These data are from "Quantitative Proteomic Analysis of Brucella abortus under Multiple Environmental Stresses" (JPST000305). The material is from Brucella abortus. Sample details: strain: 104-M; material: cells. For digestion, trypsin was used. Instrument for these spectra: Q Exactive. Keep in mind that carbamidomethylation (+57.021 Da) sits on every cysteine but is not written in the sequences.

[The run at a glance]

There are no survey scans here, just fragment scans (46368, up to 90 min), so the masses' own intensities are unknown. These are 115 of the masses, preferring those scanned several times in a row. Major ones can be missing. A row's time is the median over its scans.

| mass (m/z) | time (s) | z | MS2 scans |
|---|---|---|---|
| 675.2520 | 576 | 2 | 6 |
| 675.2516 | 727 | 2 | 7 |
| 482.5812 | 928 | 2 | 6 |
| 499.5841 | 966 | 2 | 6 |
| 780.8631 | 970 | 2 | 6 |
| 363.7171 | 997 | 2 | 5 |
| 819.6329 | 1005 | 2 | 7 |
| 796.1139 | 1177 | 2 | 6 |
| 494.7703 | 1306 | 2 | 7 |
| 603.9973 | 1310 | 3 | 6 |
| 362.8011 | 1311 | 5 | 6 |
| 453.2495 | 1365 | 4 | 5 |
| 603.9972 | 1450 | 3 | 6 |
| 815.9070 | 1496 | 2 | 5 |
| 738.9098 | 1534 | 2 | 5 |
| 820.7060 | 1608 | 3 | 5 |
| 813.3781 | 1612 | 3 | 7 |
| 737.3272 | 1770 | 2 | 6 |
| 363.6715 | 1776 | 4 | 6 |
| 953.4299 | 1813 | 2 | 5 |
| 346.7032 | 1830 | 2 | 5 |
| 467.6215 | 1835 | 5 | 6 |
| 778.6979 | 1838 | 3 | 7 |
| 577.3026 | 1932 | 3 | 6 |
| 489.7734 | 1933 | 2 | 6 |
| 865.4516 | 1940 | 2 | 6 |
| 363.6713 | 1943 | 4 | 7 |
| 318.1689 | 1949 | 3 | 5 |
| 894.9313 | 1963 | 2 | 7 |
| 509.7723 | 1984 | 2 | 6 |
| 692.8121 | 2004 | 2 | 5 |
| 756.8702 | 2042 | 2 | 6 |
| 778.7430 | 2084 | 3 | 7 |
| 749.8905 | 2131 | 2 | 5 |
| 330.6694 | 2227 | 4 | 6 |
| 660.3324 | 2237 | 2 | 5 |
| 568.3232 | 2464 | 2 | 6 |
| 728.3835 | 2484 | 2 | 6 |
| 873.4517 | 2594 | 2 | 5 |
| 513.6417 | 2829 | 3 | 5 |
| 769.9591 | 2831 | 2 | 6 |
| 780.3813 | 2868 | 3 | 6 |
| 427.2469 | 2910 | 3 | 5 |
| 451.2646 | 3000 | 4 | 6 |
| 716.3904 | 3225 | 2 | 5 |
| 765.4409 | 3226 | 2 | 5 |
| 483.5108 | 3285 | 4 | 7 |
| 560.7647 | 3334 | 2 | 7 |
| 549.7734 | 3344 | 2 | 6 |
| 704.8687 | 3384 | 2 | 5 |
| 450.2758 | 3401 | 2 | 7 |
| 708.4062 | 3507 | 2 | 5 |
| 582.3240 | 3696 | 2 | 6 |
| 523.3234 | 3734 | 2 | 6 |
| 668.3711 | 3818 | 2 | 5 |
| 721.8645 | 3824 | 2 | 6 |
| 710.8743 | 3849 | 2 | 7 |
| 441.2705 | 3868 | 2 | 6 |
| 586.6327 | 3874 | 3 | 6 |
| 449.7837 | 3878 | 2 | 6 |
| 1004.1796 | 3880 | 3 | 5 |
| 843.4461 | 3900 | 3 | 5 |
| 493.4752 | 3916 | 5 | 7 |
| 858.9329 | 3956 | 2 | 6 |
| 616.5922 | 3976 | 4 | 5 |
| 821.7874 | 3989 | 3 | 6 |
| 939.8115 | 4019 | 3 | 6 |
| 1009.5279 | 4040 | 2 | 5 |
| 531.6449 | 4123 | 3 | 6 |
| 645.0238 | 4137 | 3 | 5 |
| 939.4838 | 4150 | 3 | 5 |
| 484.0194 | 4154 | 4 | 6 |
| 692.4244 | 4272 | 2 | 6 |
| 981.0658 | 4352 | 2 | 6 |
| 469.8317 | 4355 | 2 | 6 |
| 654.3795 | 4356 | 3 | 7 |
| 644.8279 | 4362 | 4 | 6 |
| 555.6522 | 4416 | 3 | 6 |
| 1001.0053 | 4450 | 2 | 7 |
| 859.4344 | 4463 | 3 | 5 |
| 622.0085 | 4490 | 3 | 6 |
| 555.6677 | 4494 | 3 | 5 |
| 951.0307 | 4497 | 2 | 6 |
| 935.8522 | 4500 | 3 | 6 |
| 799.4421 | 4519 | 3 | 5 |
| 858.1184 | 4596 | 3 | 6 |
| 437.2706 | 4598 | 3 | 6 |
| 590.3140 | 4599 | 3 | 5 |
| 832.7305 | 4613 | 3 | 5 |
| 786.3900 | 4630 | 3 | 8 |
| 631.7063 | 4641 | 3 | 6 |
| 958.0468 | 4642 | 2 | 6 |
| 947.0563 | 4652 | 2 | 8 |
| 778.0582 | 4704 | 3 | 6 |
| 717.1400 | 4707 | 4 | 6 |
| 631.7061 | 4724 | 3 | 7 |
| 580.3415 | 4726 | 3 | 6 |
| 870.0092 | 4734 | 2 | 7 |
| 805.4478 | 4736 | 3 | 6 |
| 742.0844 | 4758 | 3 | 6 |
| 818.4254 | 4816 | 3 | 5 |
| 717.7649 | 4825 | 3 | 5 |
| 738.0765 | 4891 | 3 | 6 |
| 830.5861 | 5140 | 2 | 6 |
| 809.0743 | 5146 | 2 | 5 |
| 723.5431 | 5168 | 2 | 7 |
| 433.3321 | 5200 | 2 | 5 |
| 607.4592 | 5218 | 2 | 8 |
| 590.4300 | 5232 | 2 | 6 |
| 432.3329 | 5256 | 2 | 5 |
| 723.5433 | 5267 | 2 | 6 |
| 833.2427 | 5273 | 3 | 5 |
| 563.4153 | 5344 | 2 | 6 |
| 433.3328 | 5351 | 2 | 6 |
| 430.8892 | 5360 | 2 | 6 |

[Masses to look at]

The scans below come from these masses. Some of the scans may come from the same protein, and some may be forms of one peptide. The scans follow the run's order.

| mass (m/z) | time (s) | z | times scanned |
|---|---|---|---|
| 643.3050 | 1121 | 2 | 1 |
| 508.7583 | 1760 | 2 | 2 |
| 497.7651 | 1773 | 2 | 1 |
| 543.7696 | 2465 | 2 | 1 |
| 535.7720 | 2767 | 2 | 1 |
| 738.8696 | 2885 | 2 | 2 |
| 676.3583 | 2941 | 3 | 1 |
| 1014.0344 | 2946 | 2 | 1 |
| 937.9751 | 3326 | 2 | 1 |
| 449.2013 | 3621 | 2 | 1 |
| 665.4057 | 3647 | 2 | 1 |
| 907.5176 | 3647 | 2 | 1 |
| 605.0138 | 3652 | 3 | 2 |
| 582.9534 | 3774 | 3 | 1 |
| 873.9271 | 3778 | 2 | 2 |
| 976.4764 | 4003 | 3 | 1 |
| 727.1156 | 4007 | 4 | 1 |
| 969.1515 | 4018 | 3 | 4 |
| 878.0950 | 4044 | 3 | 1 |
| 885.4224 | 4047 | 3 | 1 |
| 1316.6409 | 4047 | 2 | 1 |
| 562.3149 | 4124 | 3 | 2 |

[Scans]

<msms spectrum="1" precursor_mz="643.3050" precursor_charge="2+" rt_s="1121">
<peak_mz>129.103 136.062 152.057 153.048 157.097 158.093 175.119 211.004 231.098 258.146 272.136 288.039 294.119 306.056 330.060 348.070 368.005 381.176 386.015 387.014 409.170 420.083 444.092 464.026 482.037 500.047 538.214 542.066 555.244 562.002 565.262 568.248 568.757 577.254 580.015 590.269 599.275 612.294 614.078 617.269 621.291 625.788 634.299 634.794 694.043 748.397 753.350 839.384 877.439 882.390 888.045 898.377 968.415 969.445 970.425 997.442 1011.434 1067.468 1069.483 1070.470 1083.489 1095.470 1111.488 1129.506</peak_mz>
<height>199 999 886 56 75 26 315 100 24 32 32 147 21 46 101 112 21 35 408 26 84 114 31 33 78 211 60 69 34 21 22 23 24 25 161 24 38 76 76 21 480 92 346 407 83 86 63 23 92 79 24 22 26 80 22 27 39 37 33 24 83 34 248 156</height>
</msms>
ID: GVTEETTTGVNR + a sodium ion in place of a proton (+21.982 Da) (site open) (90%)
Source protein: Adenosylhomocysteinase (ahcY, Q57AG3)
Assigned peaks: 129.103 = a2 | 157.097 = b2 | 158.093 = y1-NH3 | 175.119 = y1 | 258.146 = b3 | 272.136 = y2-NH3 | 381.176 = a4 | 409.170 = b4 | 538.214 = b5 | 565.262 = y10 2+ | 634.299 = prec-H2O 2+ | 634.794 = prec-NH3 2+ | 748.397 = y7 | 877.439 = y8 | 898.377 = b9 | 969.445 = a10 | 997.442 = b10 | 1011.434 = y9-NH3 | 1083.489 = a11 | 1111.488 = b11 | 1129.506 = y10

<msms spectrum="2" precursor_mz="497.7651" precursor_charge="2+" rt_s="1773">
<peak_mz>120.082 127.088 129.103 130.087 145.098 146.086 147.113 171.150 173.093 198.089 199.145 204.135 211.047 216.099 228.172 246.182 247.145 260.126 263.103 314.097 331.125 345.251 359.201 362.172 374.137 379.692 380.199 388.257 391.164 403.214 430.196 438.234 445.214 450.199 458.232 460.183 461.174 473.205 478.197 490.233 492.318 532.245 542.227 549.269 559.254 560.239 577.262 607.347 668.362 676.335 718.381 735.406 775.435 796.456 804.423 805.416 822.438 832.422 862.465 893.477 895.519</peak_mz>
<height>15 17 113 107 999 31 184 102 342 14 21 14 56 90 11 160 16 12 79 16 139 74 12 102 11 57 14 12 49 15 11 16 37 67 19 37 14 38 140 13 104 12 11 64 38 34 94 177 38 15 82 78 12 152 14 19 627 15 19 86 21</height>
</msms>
ID: TASQDFVVK (99%)
Source protein: Adenosylhomocysteinase (ahcY, Q57AG3)
Assigned peaks: 120.082 = imm. F | 129.103 = y1-H2O | 130.087 = y1-NH3 | 145.098 = a2 | 147.113 = y1 | 171.150 = int(VV-CO) | 173.093 = b2 | 198.089 = int(SQ-H2O) | 199.145 = int(VV) | 216.099 = int(SQ) | 228.172 = y2-H2O | 246.182 = y2 | 247.145 = int(FV) | 260.126 = b3 | 263.103 = int(DF) | 331.125 = int(SQD) | 345.251 = y3 | 359.201 = y6-H2O 2+ | 362.172 = int(DFV) | 391.164 = int(QDF) | 438.234 = y8-H2O 2+ | 478.197 = int(SQDF) | 490.233 = int(QDFV) | 492.318 = y4 | 607.347 = y5 | 718.381 = y6-NH3 | 735.406 = y6 | 804.423 = y7-H2O | 805.416 = y7-NH3 | 822.438 = y7 | 893.477 = y8

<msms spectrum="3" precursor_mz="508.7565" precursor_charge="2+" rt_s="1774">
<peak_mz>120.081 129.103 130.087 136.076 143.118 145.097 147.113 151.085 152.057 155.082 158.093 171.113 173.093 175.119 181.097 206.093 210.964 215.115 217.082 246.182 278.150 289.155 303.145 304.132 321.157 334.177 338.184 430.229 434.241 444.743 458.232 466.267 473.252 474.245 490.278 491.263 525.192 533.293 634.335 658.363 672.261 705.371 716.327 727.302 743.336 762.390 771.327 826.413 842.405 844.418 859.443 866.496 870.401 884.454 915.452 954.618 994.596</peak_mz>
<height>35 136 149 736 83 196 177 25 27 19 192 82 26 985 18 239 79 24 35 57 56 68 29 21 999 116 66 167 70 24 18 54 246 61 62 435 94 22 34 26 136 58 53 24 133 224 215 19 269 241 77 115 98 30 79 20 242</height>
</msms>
Relative to scan 2, this peptide measures about 21.98 Da heavier. Recurring here: that scan's b2, y1 and y2. Shifted by that mass: scan 2's y7 to 844.418, y8 to 915.452.
ID: TASQDFVVK with a sodium ion in place of a proton (+21.982 Da) (unlocalised) (90%)
Source protein: Adenosylhomocysteinase (ahcY, Q57AG3)
Assigned peaks: 120.081 = imm. F | 129.103 = y1-H2O | 130.087 = y1-NH3 | 145.097 = a2 | 147.113 = y1 | 155.082 = b2-H2O | 173.093 = b2 | 246.182 = y2 | 458.232 = y8 2+ | 525.192 = b5 | 672.261 = b6 | 743.336 = a7 | 771.327 = b7 | 826.413 = y7-H2O | 842.405 = a8 | 844.418 = y7 | 870.401 = b8 | 915.452 = y8

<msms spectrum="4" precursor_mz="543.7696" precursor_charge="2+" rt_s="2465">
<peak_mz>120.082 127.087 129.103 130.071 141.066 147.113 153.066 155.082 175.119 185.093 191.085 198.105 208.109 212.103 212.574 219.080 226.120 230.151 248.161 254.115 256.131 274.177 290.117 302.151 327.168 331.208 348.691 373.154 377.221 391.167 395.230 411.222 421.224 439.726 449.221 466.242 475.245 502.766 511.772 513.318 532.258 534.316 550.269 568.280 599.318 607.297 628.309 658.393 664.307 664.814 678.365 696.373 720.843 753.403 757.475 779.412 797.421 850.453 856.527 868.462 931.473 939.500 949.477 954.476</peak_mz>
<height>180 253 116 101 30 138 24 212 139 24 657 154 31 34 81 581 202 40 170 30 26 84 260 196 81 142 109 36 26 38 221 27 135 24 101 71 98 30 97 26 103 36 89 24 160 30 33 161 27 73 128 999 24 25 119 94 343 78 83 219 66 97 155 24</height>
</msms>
ID: M(ox)AATPGFFTK (99%)
Source protein: Adenosylhomocysteinase (ahcY, Q57AG3)
Assigned peaks: 120.082 = imm. F | 129.103 = y1-H2O | 147.113 = y1 | 155.082 = b2-CH4SO | 191.085 = a2 | 219.080 = b2 | 226.120 = b3-CH4SO | 230.151 = y2-H2O | 248.161 = y2 | 256.131 = int(TPG) | 290.117 = b3 | 302.151 = int(PGF) | 327.168 = b4-CH4SO | 348.691 = y6 2+ | 373.154 = b4-H2O | 377.221 = y3-H2O | 391.167 = b4 | 395.230 = y3 | 449.221 = int(PGFF) | 511.772 = prec-CH4SO 2+ | 550.269 = int(PGFFT) | 599.318 = y5 | 628.309 = b7-CH4SO | 678.365 = y6-H2O | 696.373 = y6 | 779.412 = y7-H2O | 797.421 = y7 | 850.453 = y8-H2O | 868.462 = y8 | 939.500 = y9

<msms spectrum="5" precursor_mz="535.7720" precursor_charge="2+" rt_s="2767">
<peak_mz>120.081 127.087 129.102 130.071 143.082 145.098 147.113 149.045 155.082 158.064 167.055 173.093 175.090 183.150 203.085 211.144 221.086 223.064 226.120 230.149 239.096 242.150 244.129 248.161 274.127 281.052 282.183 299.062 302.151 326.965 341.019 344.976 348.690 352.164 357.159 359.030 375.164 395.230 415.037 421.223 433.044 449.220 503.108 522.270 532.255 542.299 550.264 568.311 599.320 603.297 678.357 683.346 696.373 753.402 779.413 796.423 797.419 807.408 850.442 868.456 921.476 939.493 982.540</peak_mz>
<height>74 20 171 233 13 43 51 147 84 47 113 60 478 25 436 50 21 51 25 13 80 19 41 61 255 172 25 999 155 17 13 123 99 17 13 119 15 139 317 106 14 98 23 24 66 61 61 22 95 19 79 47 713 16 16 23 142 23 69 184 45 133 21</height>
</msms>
Against scan 4, the neutral mass is about 16.00 Da lighter. The peaks in common include scan 4's y2, y3, y5, y6, y6 2+, y7, y8 and y9. Moved by the same mass: scan 4's b2 to 203.085.
ID: MAATPGFFTK (99%)
Source protein: Adenosylhomocysteinase (ahcY, Q57AG3)
Assigned peaks: 120.081 = imm. F | 127.087 = int(PG-CO) | 129.102 = y1-H2O | 143.082 = int(AA) | 145.098 = int(AT-CO) | 147.113 = y1 | 155.082 = int(PG) | 173.093 = int(AT) | 175.090 = a2 | 203.085 = b2 | 226.120 = int(AAT-H2O) | 230.149 = y2-H2O | 244.129 = int(AAT) | 248.161 = y2 | 302.151 = int(PGF) | 348.690 = y6 2+ | 352.164 = int(GFF) | 357.159 = b4-H2O | 395.230 = y3 | 449.220 = int(PGFF) | 542.299 = y4 | 550.264 = int(PGFFT) | 599.320 = y5 | 678.357 = y6-H2O | 696.373 = y6 | 779.413 = y7-H2O | 797.419 = y7 | 850.442 = y8-H2O | 868.456 = y8 | 921.476 = y9-H2O | 939.493 = y9

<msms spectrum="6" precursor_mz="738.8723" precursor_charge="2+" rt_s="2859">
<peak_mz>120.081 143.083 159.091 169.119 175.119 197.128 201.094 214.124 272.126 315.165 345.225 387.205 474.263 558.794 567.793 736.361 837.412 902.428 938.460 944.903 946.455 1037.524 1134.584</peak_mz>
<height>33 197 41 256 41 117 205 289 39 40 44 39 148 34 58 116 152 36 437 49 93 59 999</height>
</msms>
ID: AAAEPVTTFDEGLR (99%)
Source protein: Peptide deformylase-like (def-1, Q577L5)
Assigned peaks: 120.081 = imm. F | 143.083 = b2 | 175.119 = y1 | 197.128 = int(PV) | 272.126 = int(AAE) | 345.225 = y3 | 474.263 = y4 | 558.794 = y10-H2O 2+ | 567.793 = y10 2+ | 736.361 = y6 | 837.412 = y7 | 938.460 = y8 | 1037.524 = y9 | 1134.584 = y10

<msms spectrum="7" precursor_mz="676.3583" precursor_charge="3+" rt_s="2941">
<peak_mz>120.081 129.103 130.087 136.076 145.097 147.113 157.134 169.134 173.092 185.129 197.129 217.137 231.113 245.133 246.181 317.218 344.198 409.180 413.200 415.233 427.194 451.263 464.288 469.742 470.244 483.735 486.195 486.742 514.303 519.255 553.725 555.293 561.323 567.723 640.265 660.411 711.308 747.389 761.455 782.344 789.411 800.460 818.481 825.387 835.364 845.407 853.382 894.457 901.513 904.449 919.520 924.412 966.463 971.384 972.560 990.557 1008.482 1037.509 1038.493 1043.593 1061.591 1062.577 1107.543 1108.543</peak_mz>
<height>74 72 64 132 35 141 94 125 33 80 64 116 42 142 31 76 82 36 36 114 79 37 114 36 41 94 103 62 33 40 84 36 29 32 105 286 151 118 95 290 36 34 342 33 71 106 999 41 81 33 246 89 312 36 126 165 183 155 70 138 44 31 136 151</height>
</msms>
ID: STQDHAAAAIAATGTPVFAVK (99%)
Source protein: Adenosylhomocysteinase (ahcY, Q57AG3)
Assigned peaks: 120.081 = imm. F | 129.103 = y1-H2O | 130.087 = y1-NH3 | 145.097 = int(AT-CO) | 147.113 = y1 | 157.134 = int(AI-CO) | 169.134 = int(PV-CO) | 173.092 = int(AT) | 185.129 = int(AI) | 197.129 = int(PV) | 246.181 = y2 | 317.218 = y3 | 344.198 = int(PVF) | 415.233 = int(PVFA) | 427.194 = b9 2+ | 451.263 = y9-H2O 2+ | 464.288 = y4 | 483.735 = b10 2+ | 514.303 = int(PVFAV) | 519.255 = b11 2+ | 640.265 = b6 | 660.411 = y6 | 711.308 = b7 | 761.455 = y7 | 782.344 = b8 | 800.460 = y8-H2O | 818.481 = y8 | 825.387 = a9 | 835.364 = b9-H2O | 853.382 = b9 | 901.513 = y9-H2O | 919.520 = y9 | 966.463 = b10 | 972.560 = y10-H2O | 990.557 = y10 | 1037.509 = b11 | 1043.593 = y11-H2O | 1061.591 = y11 | 1108.543 = b12

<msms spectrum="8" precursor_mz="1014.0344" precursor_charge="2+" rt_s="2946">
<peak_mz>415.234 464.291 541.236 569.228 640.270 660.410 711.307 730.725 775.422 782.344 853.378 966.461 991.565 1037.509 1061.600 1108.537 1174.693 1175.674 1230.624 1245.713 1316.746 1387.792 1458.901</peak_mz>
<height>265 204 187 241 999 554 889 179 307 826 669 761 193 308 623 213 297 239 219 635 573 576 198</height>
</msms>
The same neutral mass as scan 7, in a different charge state and at about the same time. Shared peaks include that scan's b8, b9, b10, b11, b12, y4, y6 and y11.
ID: STQDHAAAAIAATGTPVFAVK (99%)
Source protein: Adenosylhomocysteinase (ahcY, Q57AG3)
Assigned peaks: 415.234 = int(PVFA) | 464.291 = y4 | 541.236 = a5 | 569.228 = b5 | 640.270 = b6 | 660.410 = y6 | 711.307 = b7 | 782.344 = b8 | 853.378 = b9 | 966.461 = b10 | 1037.509 = b11 | 1061.600 = y11 | 1108.537 = b12 | 1174.693 = y12 | 1245.713 = y13 | 1316.746 = y14 | 1387.792 = y15

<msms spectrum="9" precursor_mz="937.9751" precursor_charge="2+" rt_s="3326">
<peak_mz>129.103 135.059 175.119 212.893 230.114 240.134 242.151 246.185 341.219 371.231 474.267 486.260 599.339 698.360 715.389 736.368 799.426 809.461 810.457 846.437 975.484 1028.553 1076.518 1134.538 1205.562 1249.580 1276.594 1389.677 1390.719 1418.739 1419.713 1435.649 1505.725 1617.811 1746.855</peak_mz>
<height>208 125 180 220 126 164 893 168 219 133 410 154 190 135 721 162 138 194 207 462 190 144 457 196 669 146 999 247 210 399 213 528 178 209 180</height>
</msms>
ID: KELDIAETEMPGLMAAR (99%)
Source protein: Adenosylhomocysteinase (ahcY, Q57AG3)
Assigned peaks: 175.119 = y1 | 240.134 = b2-H2O | 371.231 = b3 | 486.260 = b4 | 599.339 = b5 | 698.360 = y7-NH3 | 715.389 = y7 | 799.426 = b7 | 846.437 = y8 | 975.484 = y9 | 1076.518 = y10 | 1205.562 = y11 | 1276.594 = y12 | 1389.677 = y13 | 1617.811 = y15 | 1746.855 = y16

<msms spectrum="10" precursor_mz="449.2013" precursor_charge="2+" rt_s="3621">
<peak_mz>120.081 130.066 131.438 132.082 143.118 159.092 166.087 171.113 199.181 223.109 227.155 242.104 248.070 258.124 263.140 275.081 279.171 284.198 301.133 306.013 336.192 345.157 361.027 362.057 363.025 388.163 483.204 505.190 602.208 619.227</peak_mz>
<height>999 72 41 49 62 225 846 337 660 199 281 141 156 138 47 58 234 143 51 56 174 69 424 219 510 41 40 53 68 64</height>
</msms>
ID: WASCNIF (95%)
Source protein: Adenosylhomocysteinase (ahcY, Q57AG3)
Assigned peaks: 120.081 = imm. F | 159.092 = imm. W | 166.087 = y1 | 248.070 = int(SC) | 258.124 = b2 | 275.081 = int(CN) | 279.171 = y2 | 345.157 = b3 | 388.163 = int(CNI) | 505.190 = b4 | 602.208 = b5-NH3 | 619.227 = b5

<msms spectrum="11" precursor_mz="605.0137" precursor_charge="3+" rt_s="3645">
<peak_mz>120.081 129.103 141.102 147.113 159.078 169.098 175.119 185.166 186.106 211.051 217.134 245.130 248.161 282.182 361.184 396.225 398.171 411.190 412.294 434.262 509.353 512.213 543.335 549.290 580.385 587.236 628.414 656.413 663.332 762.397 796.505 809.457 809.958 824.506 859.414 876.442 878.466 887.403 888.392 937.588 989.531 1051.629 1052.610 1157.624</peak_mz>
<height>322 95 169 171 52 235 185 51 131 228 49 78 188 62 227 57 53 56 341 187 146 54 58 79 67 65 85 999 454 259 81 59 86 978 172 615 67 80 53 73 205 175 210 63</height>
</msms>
ID: KGLLPFPAINVNDSVTK (99%)
Source protein: Adenosylhomocysteinase (ahcY, Q57AG3)
Assigned peaks: 120.081 = imm. F | 129.103 = y1-H2O | 141.102 = b3-H2O 2+ | 147.113 = y1 | 169.098 = b2-NH3 | 217.134 = int(PF-CO) | 245.130 = int(PF) | 248.161 = y2 | 282.182 = b3-NH3 | 396.225 = int(PAIN) | 412.294 = b4 | 434.262 = y4 | 509.353 = b5 | 549.290 = y5 | 656.413 = b6 | 663.332 = y6 | 762.397 = y7 | 796.505 = a8 | 824.506 = b8 | 859.414 = y8-NH3 | 876.442 = y8 | 937.588 = b9 | 989.531 = y9 | 1051.629 = b10 | 1157.624 = y11

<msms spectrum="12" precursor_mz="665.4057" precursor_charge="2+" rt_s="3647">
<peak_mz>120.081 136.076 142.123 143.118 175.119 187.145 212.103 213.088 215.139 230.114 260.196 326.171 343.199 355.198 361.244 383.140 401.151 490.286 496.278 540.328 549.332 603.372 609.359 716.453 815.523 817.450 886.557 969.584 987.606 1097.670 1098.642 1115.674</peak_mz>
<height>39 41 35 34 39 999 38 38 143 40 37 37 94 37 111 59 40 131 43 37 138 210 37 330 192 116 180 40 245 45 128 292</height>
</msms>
ID: TIQTAVLIETLK (99%)
Source protein: Adenosylhomocysteinase (ahcY, Q57AG3)
Assigned peaks: 187.145 = a2 | 212.103 = int(QT-H2O) | 215.139 = b2 | 230.114 = int(QT) | 260.196 = y2 | 326.171 = b3-NH3 | 343.199 = b3 | 361.244 = y3 | 490.286 = y4 | 549.332 = y10-H2O 2+ | 603.372 = y5 | 716.453 = y6 | 815.523 = y7 | 886.557 = y8 | 987.606 = y9 | 1098.642 = y10-NH3 | 1115.674 = y10

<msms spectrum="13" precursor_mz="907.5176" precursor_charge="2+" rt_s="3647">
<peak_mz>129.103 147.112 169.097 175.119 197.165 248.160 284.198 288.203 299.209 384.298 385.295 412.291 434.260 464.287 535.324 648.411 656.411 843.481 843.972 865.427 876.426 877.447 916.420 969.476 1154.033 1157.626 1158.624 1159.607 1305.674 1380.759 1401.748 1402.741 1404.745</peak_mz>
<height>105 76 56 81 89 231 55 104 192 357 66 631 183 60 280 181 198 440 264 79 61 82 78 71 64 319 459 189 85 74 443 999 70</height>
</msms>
ID: KGLLPFPAINVNDSVTK as its M+1 isotope (90%)
Source protein: Adenosylhomocysteinase (ahcY, Q57AG3)
Assigned peaks: 129.103 = y1-H2O | 147.112 = y1 | 169.097 = b2-NH3 | 248.160 = y2 | 284.198 = int(GLL) | 299.209 = b3 | 384.298 = a4 | 412.291 = b4 | 434.260 = y4 | 656.411 = b6 | 876.426 = y8 | 1157.626 = y11 | 1158.624 = y11 M+1 | 1401.748 = y13 | 1402.741 = y13 M+1

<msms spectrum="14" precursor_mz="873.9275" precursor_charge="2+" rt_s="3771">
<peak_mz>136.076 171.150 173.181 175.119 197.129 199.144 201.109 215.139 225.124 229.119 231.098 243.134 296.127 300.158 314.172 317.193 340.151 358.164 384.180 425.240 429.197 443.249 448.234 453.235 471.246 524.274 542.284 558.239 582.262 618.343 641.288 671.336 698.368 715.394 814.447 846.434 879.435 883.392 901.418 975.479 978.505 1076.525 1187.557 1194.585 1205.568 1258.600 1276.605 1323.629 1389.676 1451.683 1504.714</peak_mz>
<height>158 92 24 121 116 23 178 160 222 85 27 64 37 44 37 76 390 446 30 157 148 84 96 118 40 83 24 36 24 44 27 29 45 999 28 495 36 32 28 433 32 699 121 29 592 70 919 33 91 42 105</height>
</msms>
Relative to scan 9, this peptide measures about 128.10 Da lighter. Recurring here: scan 9's y1, y7, y8, y9, y10, y11, y12 and y13. Shifted by that mass: scan 9's b3 to 243.134 (b2 here), b4 to 358.164 (b3 here), b5 to 471.246 (b4 here).
ID: ELDIAETEMPGLMAAR (99%)
Source protein: Adenosylhomocysteinase (ahcY, Q57AG3)
Assigned peaks: 175.119 = y1 | 215.139 = a2 | 225.124 = b2-H2O | 229.119 = int(LD) | 231.098 = int(ET) | 243.134 = b2 | 300.158 = int(DIA) | 317.193 = y3 | 340.151 = b3-H2O | 358.164 = b3 | 429.197 = int(DIAE) | 443.249 = a4 | 448.234 = y4 | 453.235 = b4-H2O | 471.246 = b4 | 524.274 = b5-H2O | 542.284 = b5 | 618.343 = y6 | 698.368 = y7-NH3 | 715.394 = y7 | 846.434 = y8 | 901.418 = b8 | 975.479 = y9 | 1076.525 = y10 | 1187.557 = y11-H2O | 1205.568 = y11 | 1258.600 = y12-H2O | 1276.605 = y12 | 1389.676 = y13 | 1504.714 = y14
Probable second peptide in the scan: VVDWLEHVTDEQYGG, charge 2, m/z 873.91; its peaks: 199.144 = b2 | 296.127 = y3 | 314.172 = b3 | 879.435 = b7 | 978.505 = b8 | 1194.585 = b10 | 1323.629 = b11 | 1451.683 = b12

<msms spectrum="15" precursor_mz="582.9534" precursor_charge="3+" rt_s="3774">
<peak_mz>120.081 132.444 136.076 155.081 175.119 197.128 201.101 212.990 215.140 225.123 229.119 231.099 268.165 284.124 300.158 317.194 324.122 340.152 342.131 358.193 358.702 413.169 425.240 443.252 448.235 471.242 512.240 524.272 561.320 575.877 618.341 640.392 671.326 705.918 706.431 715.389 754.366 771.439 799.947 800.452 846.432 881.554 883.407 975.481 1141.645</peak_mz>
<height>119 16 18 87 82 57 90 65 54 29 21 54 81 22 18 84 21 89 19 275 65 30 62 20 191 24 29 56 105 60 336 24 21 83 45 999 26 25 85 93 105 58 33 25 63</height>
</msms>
Same neutral mass as scan 14, in a different charge state and at about the same time. Shared peaks include scan 14's b4, y1, y3, y4, y6, y7, y8 and y9.
ID: ELDIAETEMPGLMAAR (99%)
Source protein: Adenosylhomocysteinase (ahcY, Q57AG3)
Assigned peaks: 155.081 = int(PG) | 175.119 = y1 | 215.140 = a2 | 225.123 = b2-H2O | 229.119 = int(LD) | 231.099 = int(ET) | 268.165 = int(PGL) | 300.158 = int(DIA) | 317.194 = y3 | 340.152 = b3-H2O | 443.252 = a4 | 448.235 = y4 | 471.242 = b4 | 524.272 = b5-H2O | 561.320 = y5 | 618.341 = y6 | 671.326 = b6 | 715.389 = y7 | 754.366 = b7-H2O | 846.432 = y8 | 883.407 = b8-H2O | 975.481 = y9

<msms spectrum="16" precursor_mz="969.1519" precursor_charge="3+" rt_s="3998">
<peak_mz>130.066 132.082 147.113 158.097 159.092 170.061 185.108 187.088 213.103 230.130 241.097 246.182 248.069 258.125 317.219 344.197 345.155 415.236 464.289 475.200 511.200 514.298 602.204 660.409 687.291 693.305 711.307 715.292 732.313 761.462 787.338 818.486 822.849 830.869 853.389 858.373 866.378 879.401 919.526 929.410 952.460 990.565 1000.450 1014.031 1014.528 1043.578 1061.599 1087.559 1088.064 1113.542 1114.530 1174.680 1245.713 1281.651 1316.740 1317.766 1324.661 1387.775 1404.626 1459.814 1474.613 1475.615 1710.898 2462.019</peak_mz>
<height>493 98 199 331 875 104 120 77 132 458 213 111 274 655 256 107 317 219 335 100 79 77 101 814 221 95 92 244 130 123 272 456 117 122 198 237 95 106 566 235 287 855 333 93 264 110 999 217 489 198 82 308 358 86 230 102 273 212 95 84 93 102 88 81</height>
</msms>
Relative to scan 8, this peptide measures about 878.38 Da heavier. Shared peaks include scan 8's y4, y6, y11, y12, y13, y14 and y15.
ID: WASCNIFSTQDHAAAAIAATGTPVFAVK (99%)
Source protein: Adenosylhomocysteinase (ahcY, Q57AG3)
Assigned peaks: 147.113 = y1 | 159.092 = imm. W | 230.130 = a2 | 246.182 = y2 | 248.069 = int(SC) | 258.125 = b2 | 317.219 = y3 | 344.197 = int(PVF) | 345.155 = b3 | 415.236 = int(PVFA) | 464.289 = y4 | 475.200 = int(SCNI) | 602.204 = b5-NH3 | 660.409 = y6 | 715.292 = b6-NH3 | 732.313 = b6 | 761.462 = y7 | 818.486 = y8 | 830.869 = b15 2+ | 866.378 = b16 2+ | 919.526 = y9 | 990.565 = y10 | 1014.031 = y21 2+ | 1043.578 = y11-H2O | 1061.599 = y11 | 1087.559 = y22 2+ | 1088.064 = y22 2+ M+1 | 1114.530 = b22-H2O 2+ | 1174.680 = y12 | 1245.713 = y13 | 1316.740 = y14 | 1324.661 = y26 2+ | 1387.775 = y15 | 1710.898 = y18

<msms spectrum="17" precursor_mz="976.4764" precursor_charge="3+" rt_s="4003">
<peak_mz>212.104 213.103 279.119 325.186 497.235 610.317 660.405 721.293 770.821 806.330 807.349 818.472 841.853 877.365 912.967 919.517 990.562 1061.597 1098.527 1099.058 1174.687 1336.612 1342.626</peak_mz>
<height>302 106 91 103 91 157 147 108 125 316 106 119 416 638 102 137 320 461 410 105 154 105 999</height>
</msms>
ID: WASCNIFSTQDHAAAAIAATGTPVFAVK + a sodium ion in place of a proton (+21.982 Da) (site open) (40%)
Source protein: Adenosylhomocysteinase (ahcY, Q57AG3), if the peptide is right
Assigned peaks: 660.405 = y6 | 770.821 = b13 2+ | 806.330 = b14 2+ | 818.472 = y8 | 841.853 = b15 2+ | 877.365 = b16 2+ | 919.517 = y9 | 990.562 = y10 | 1061.597 = y11 | 1174.687 = y12

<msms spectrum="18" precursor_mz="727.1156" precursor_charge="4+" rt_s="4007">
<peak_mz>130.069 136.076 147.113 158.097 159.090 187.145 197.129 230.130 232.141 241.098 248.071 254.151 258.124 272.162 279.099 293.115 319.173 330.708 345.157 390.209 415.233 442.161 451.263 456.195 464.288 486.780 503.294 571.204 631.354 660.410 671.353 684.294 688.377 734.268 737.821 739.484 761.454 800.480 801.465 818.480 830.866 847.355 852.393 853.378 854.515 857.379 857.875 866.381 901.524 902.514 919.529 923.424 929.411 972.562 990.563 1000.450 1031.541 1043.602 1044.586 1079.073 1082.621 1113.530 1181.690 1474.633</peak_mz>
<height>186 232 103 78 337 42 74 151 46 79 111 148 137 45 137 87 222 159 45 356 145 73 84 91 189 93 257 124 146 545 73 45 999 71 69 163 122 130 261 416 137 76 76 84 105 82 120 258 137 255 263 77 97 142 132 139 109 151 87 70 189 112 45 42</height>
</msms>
Same neutral mass as scan 16, at another charge and at about the same time. The peaks in common include that scan's b16 2+, y1, y4, y6, y7, y8, y9 and y10.
ID: WASCNIFSTQDHAAAAIAATGTPVFAVK (90%)
Source protein: Adenosylhomocysteinase (ahcY, Q57AG3)
Assigned peaks: 147.113 = y1 | 159.090 = imm. W | 197.129 = int(PV) | 230.130 = a2 | 248.071 = int(SC) | 258.124 = b2 | 330.708 = y6 2+ | 345.157 = b3 | 415.233 = int(PVFA) | 451.263 = y9-H2O 2+ | 464.288 = y4 | 486.780 = y10-H2O 2+ | 660.410 = y6 | 761.454 = y7 | 818.480 = y8 | 830.866 = b15 2+ | 857.379 = b16-H2O 2+ | 857.875 = b16-NH3 2+ | 866.381 = b16 2+ | 901.524 = y9-H2O | 919.529 = y9 | 972.562 = y10-H2O | 990.563 = y10
Probable second peptide in the scan: YDYEYLGSSAETLGQLASGR, charge 3, m/z 727.35; its peaks: 232.141 = y2 | 279.099 = b2 | 319.173 = y3 | 390.209 = y4 | 442.161 = b3 | 503.294 = y5 | 571.204 = b4 | 631.354 = y6 | 688.377 = y7 | 734.268 = b5 | 801.465 = y8 | 847.355 = b6 | 902.514 = y9

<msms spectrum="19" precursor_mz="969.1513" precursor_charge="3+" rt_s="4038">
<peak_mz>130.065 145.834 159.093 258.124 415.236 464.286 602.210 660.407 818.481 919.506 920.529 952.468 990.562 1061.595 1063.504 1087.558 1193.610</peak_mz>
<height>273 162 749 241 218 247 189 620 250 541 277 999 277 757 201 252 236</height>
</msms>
The same neutral mass as scan 18, at another charge. Recurring here: that scan's b2, y4, y6, y8 and y10.
ID: WASCNIFSTQDHAAAAIAATGTPVFAVK (90%)
Source protein: Adenosylhomocysteinase (ahcY, Q57AG3)
Assigned peaks: 159.093 = imm. W | 258.124 = b2 | 415.236 = int(PVFA) | 464.286 = y4 | 660.407 = y6 | 818.481 = y8 | 990.562 = y10 | 1061.595 = y11 | 1087.558 = y22 2+

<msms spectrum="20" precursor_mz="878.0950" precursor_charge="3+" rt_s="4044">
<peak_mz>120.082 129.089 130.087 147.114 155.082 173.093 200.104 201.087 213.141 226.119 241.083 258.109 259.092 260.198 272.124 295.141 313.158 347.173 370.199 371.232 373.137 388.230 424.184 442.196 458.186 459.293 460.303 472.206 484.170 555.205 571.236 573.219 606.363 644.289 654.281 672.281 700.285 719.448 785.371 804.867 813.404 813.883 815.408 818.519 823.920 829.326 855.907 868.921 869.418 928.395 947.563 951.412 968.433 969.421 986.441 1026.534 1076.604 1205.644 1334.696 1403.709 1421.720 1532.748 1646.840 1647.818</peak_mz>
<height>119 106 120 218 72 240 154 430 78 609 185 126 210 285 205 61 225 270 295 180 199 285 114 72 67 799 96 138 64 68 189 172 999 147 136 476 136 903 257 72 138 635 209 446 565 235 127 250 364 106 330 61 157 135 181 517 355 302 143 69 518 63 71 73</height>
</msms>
ID: AEAGEDVLSNPQSEEEEVLFAQIK (99%)
Source protein: Adenosylhomocysteinase (ahcY, Q57AG3)
Assigned peaks: 120.082 = imm. F | 130.087 = y1-NH3 | 147.114 = y1 | 173.093 = a2 | 200.104 = int(AQ) | 201.087 = b2 | 226.119 = int(PQ) | 241.083 = int(EE-H2O) | 258.109 = int(EAG) | 259.092 = int(EE) | 260.198 = y2 | 272.124 = b3 | 347.173 = int(FAQ) | 371.232 = y3-NH3 | 373.137 = int(AGED) | 442.196 = int(PQSE) | 458.186 = b5 | 459.293 = y4 | 555.205 = b6-H2O | 571.236 = int(PQSEE) | 573.219 = b6 | 606.363 = y5 | 644.289 = a7 | 654.281 = b7-H2O | 672.281 = b7 | 700.285 = int(PQSEEE) | 719.448 = y6 | 785.371 = b8 | 815.408 = y14-NH3 2+ | 818.519 = y7 | 823.920 = y14 2+ | 947.563 = y8 | 968.433 = b10-H2O | 969.421 = b10-NH3 | 986.441 = b10 | 1076.604 = y9 | 1205.644 = y10 | 1334.696 = y11 | 1403.709 = y12-H2O | 1421.720 = y12 | 1532.748 = y13-NH3 | 1646.840 = y14

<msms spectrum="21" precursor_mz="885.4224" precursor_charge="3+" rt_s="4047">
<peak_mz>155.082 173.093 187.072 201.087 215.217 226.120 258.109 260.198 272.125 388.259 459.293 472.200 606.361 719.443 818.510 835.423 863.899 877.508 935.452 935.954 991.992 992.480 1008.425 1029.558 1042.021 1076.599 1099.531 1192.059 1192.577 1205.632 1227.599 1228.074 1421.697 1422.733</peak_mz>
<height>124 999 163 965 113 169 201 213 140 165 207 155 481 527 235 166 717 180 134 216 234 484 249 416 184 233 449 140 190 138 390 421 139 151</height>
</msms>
ID: unassigned

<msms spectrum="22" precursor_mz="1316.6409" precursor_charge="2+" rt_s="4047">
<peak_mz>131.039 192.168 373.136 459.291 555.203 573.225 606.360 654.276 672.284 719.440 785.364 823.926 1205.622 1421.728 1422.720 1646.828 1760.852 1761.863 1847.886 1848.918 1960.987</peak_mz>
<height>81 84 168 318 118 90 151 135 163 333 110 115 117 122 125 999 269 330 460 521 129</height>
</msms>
Same neutral mass as scan 20, in a different charge state and at about the same time. Shared peaks include scan 20's b8, y4, y5, y6, y10, y12, y14 and y14 2+.
ID: AEAGEDVLSNPQSEEEEVLFAQIK (90%)
Source protein: Adenosylhomocysteinase (ahcY, Q57AG3)
Assigned peaks: 373.136 = int(AGED) | 459.291 = y4 | 555.203 = b6-H2O | 573.225 = b6 | 606.360 = y5 | 654.276 = b7-H2O | 672.284 = b7 | 719.440 = y6 | 785.364 = b8 | 823.926 = y14 2+ | 1205.622 = y10 | 1421.728 = y12 | 1422.720 = y12 M+1 | 1646.828 = y14 | 1760.852 = y15 | 1761.863 = y15 M+1 | 1847.886 = y16 | 1960.987 = y17

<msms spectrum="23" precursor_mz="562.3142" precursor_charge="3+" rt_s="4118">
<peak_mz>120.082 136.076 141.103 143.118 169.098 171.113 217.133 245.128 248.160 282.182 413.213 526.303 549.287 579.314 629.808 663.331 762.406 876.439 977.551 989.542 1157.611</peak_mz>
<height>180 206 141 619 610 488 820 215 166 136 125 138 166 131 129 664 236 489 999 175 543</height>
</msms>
Relative to scan 11, this peptide measures about 128.10 Da lighter. Shared peaks include scan 11's y2, y5, y6, y7, y8, y9 and y11.
ID: GLLPFPAINVNDSVTK (99%)
Source protein: Adenosylhomocysteinase (ahcY, Q57AG3)
Assigned peaks: 120.082 = imm. F | 141.103 = int(PA-CO) | 143.118 = a2 | 169.098 = int(PA) | 171.113 = b2 | 217.133 = int(PF-CO) | 245.128 = int(PF) | 248.160 = y2 | 282.182 = int(PAI) | 526.303 = int(PFPAI) | 549.287 = y5 | 579.314 = y11 2+ | 663.331 = y6 | 762.406 = y7 | 876.439 = y8 | 989.542 = y9 | 1157.611 = y11

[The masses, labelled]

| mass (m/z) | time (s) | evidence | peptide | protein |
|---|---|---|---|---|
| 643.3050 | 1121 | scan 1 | GVTEETTTGVNR, carrying a sodium ion in place of a proton (+21.982 Da) at an undetermined site | ahcY |
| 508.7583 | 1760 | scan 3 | TASQDFVVK and a sodium ion in place of a proton (+21.982 Da), position not fixed by the fragments | ahcY |
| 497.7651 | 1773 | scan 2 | TASQDFVVK | ahcY |
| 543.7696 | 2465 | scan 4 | M(ox)AATPGFFTK | ahcY |
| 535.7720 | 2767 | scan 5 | MAATPGFFTK | ahcY |
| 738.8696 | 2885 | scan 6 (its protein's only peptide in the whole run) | AAAEPVTTFDEGLR | def-1 (rests on one peptide) |
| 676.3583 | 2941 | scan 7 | STQDHAAAAIAATGTPVFAVK | ahcY |
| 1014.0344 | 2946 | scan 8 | STQDHAAAAIAATGTPVFAVK | ahcY |
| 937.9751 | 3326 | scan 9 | KELDIAETEMPGLMAAR | ahcY |
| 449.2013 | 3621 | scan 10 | WASCNIF | ahcY |
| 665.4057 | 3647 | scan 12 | TIQTAVLIETLK | ahcY |
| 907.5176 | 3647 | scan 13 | KGLLPFPAINVNDSVTK as its M+1 isotope | ahcY |
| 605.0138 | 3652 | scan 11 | KGLLPFPAINVNDSVTK | ahcY |
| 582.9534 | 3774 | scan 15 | ELDIAETEMPGLMAAR | ahcY |
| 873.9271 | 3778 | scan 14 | ELDIAETEMPGLMAAR | ahcY |
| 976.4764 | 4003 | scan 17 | WASCNIFSTQDHAAAAIAATGTPVFAVK + a sodium ion in place of a proton (+21.982 Da) (site open) (only a guess) | ahcY, if the peptide is right |
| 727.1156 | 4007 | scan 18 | WASCNIFSTQDHAAAAIAATGTPVFAVK | ahcY |
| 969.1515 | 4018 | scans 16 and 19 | WASCNIFSTQDHAAAAIAATGTPVFAVK | ahcY |
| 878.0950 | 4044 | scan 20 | AEAGEDVLSNPQSEEEEVLFAQIK | ahcY |
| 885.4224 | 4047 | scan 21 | unlabelled | - |
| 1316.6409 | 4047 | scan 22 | AEAGEDVLSNPQSEEEEVLFAQIK | ahcY |
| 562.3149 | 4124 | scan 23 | GLLPFPAINVNDSVTK | ahcY |

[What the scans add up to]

- Scans 1, 2, 3, 4, 5, 7, 8, 9, 10, 11, 12, 13, 14, 15, 16, 18, 19, 20, 22 and 23: 12 peptides of Adenosylhomocysteinase (ahcY, Q57AG3). These scans cover residues 2-10, 20-36, 57-68, 76-103, 146-169, 172-181, 188-199 and 206-222 of its 466 residues. Scan 17 may belong here too.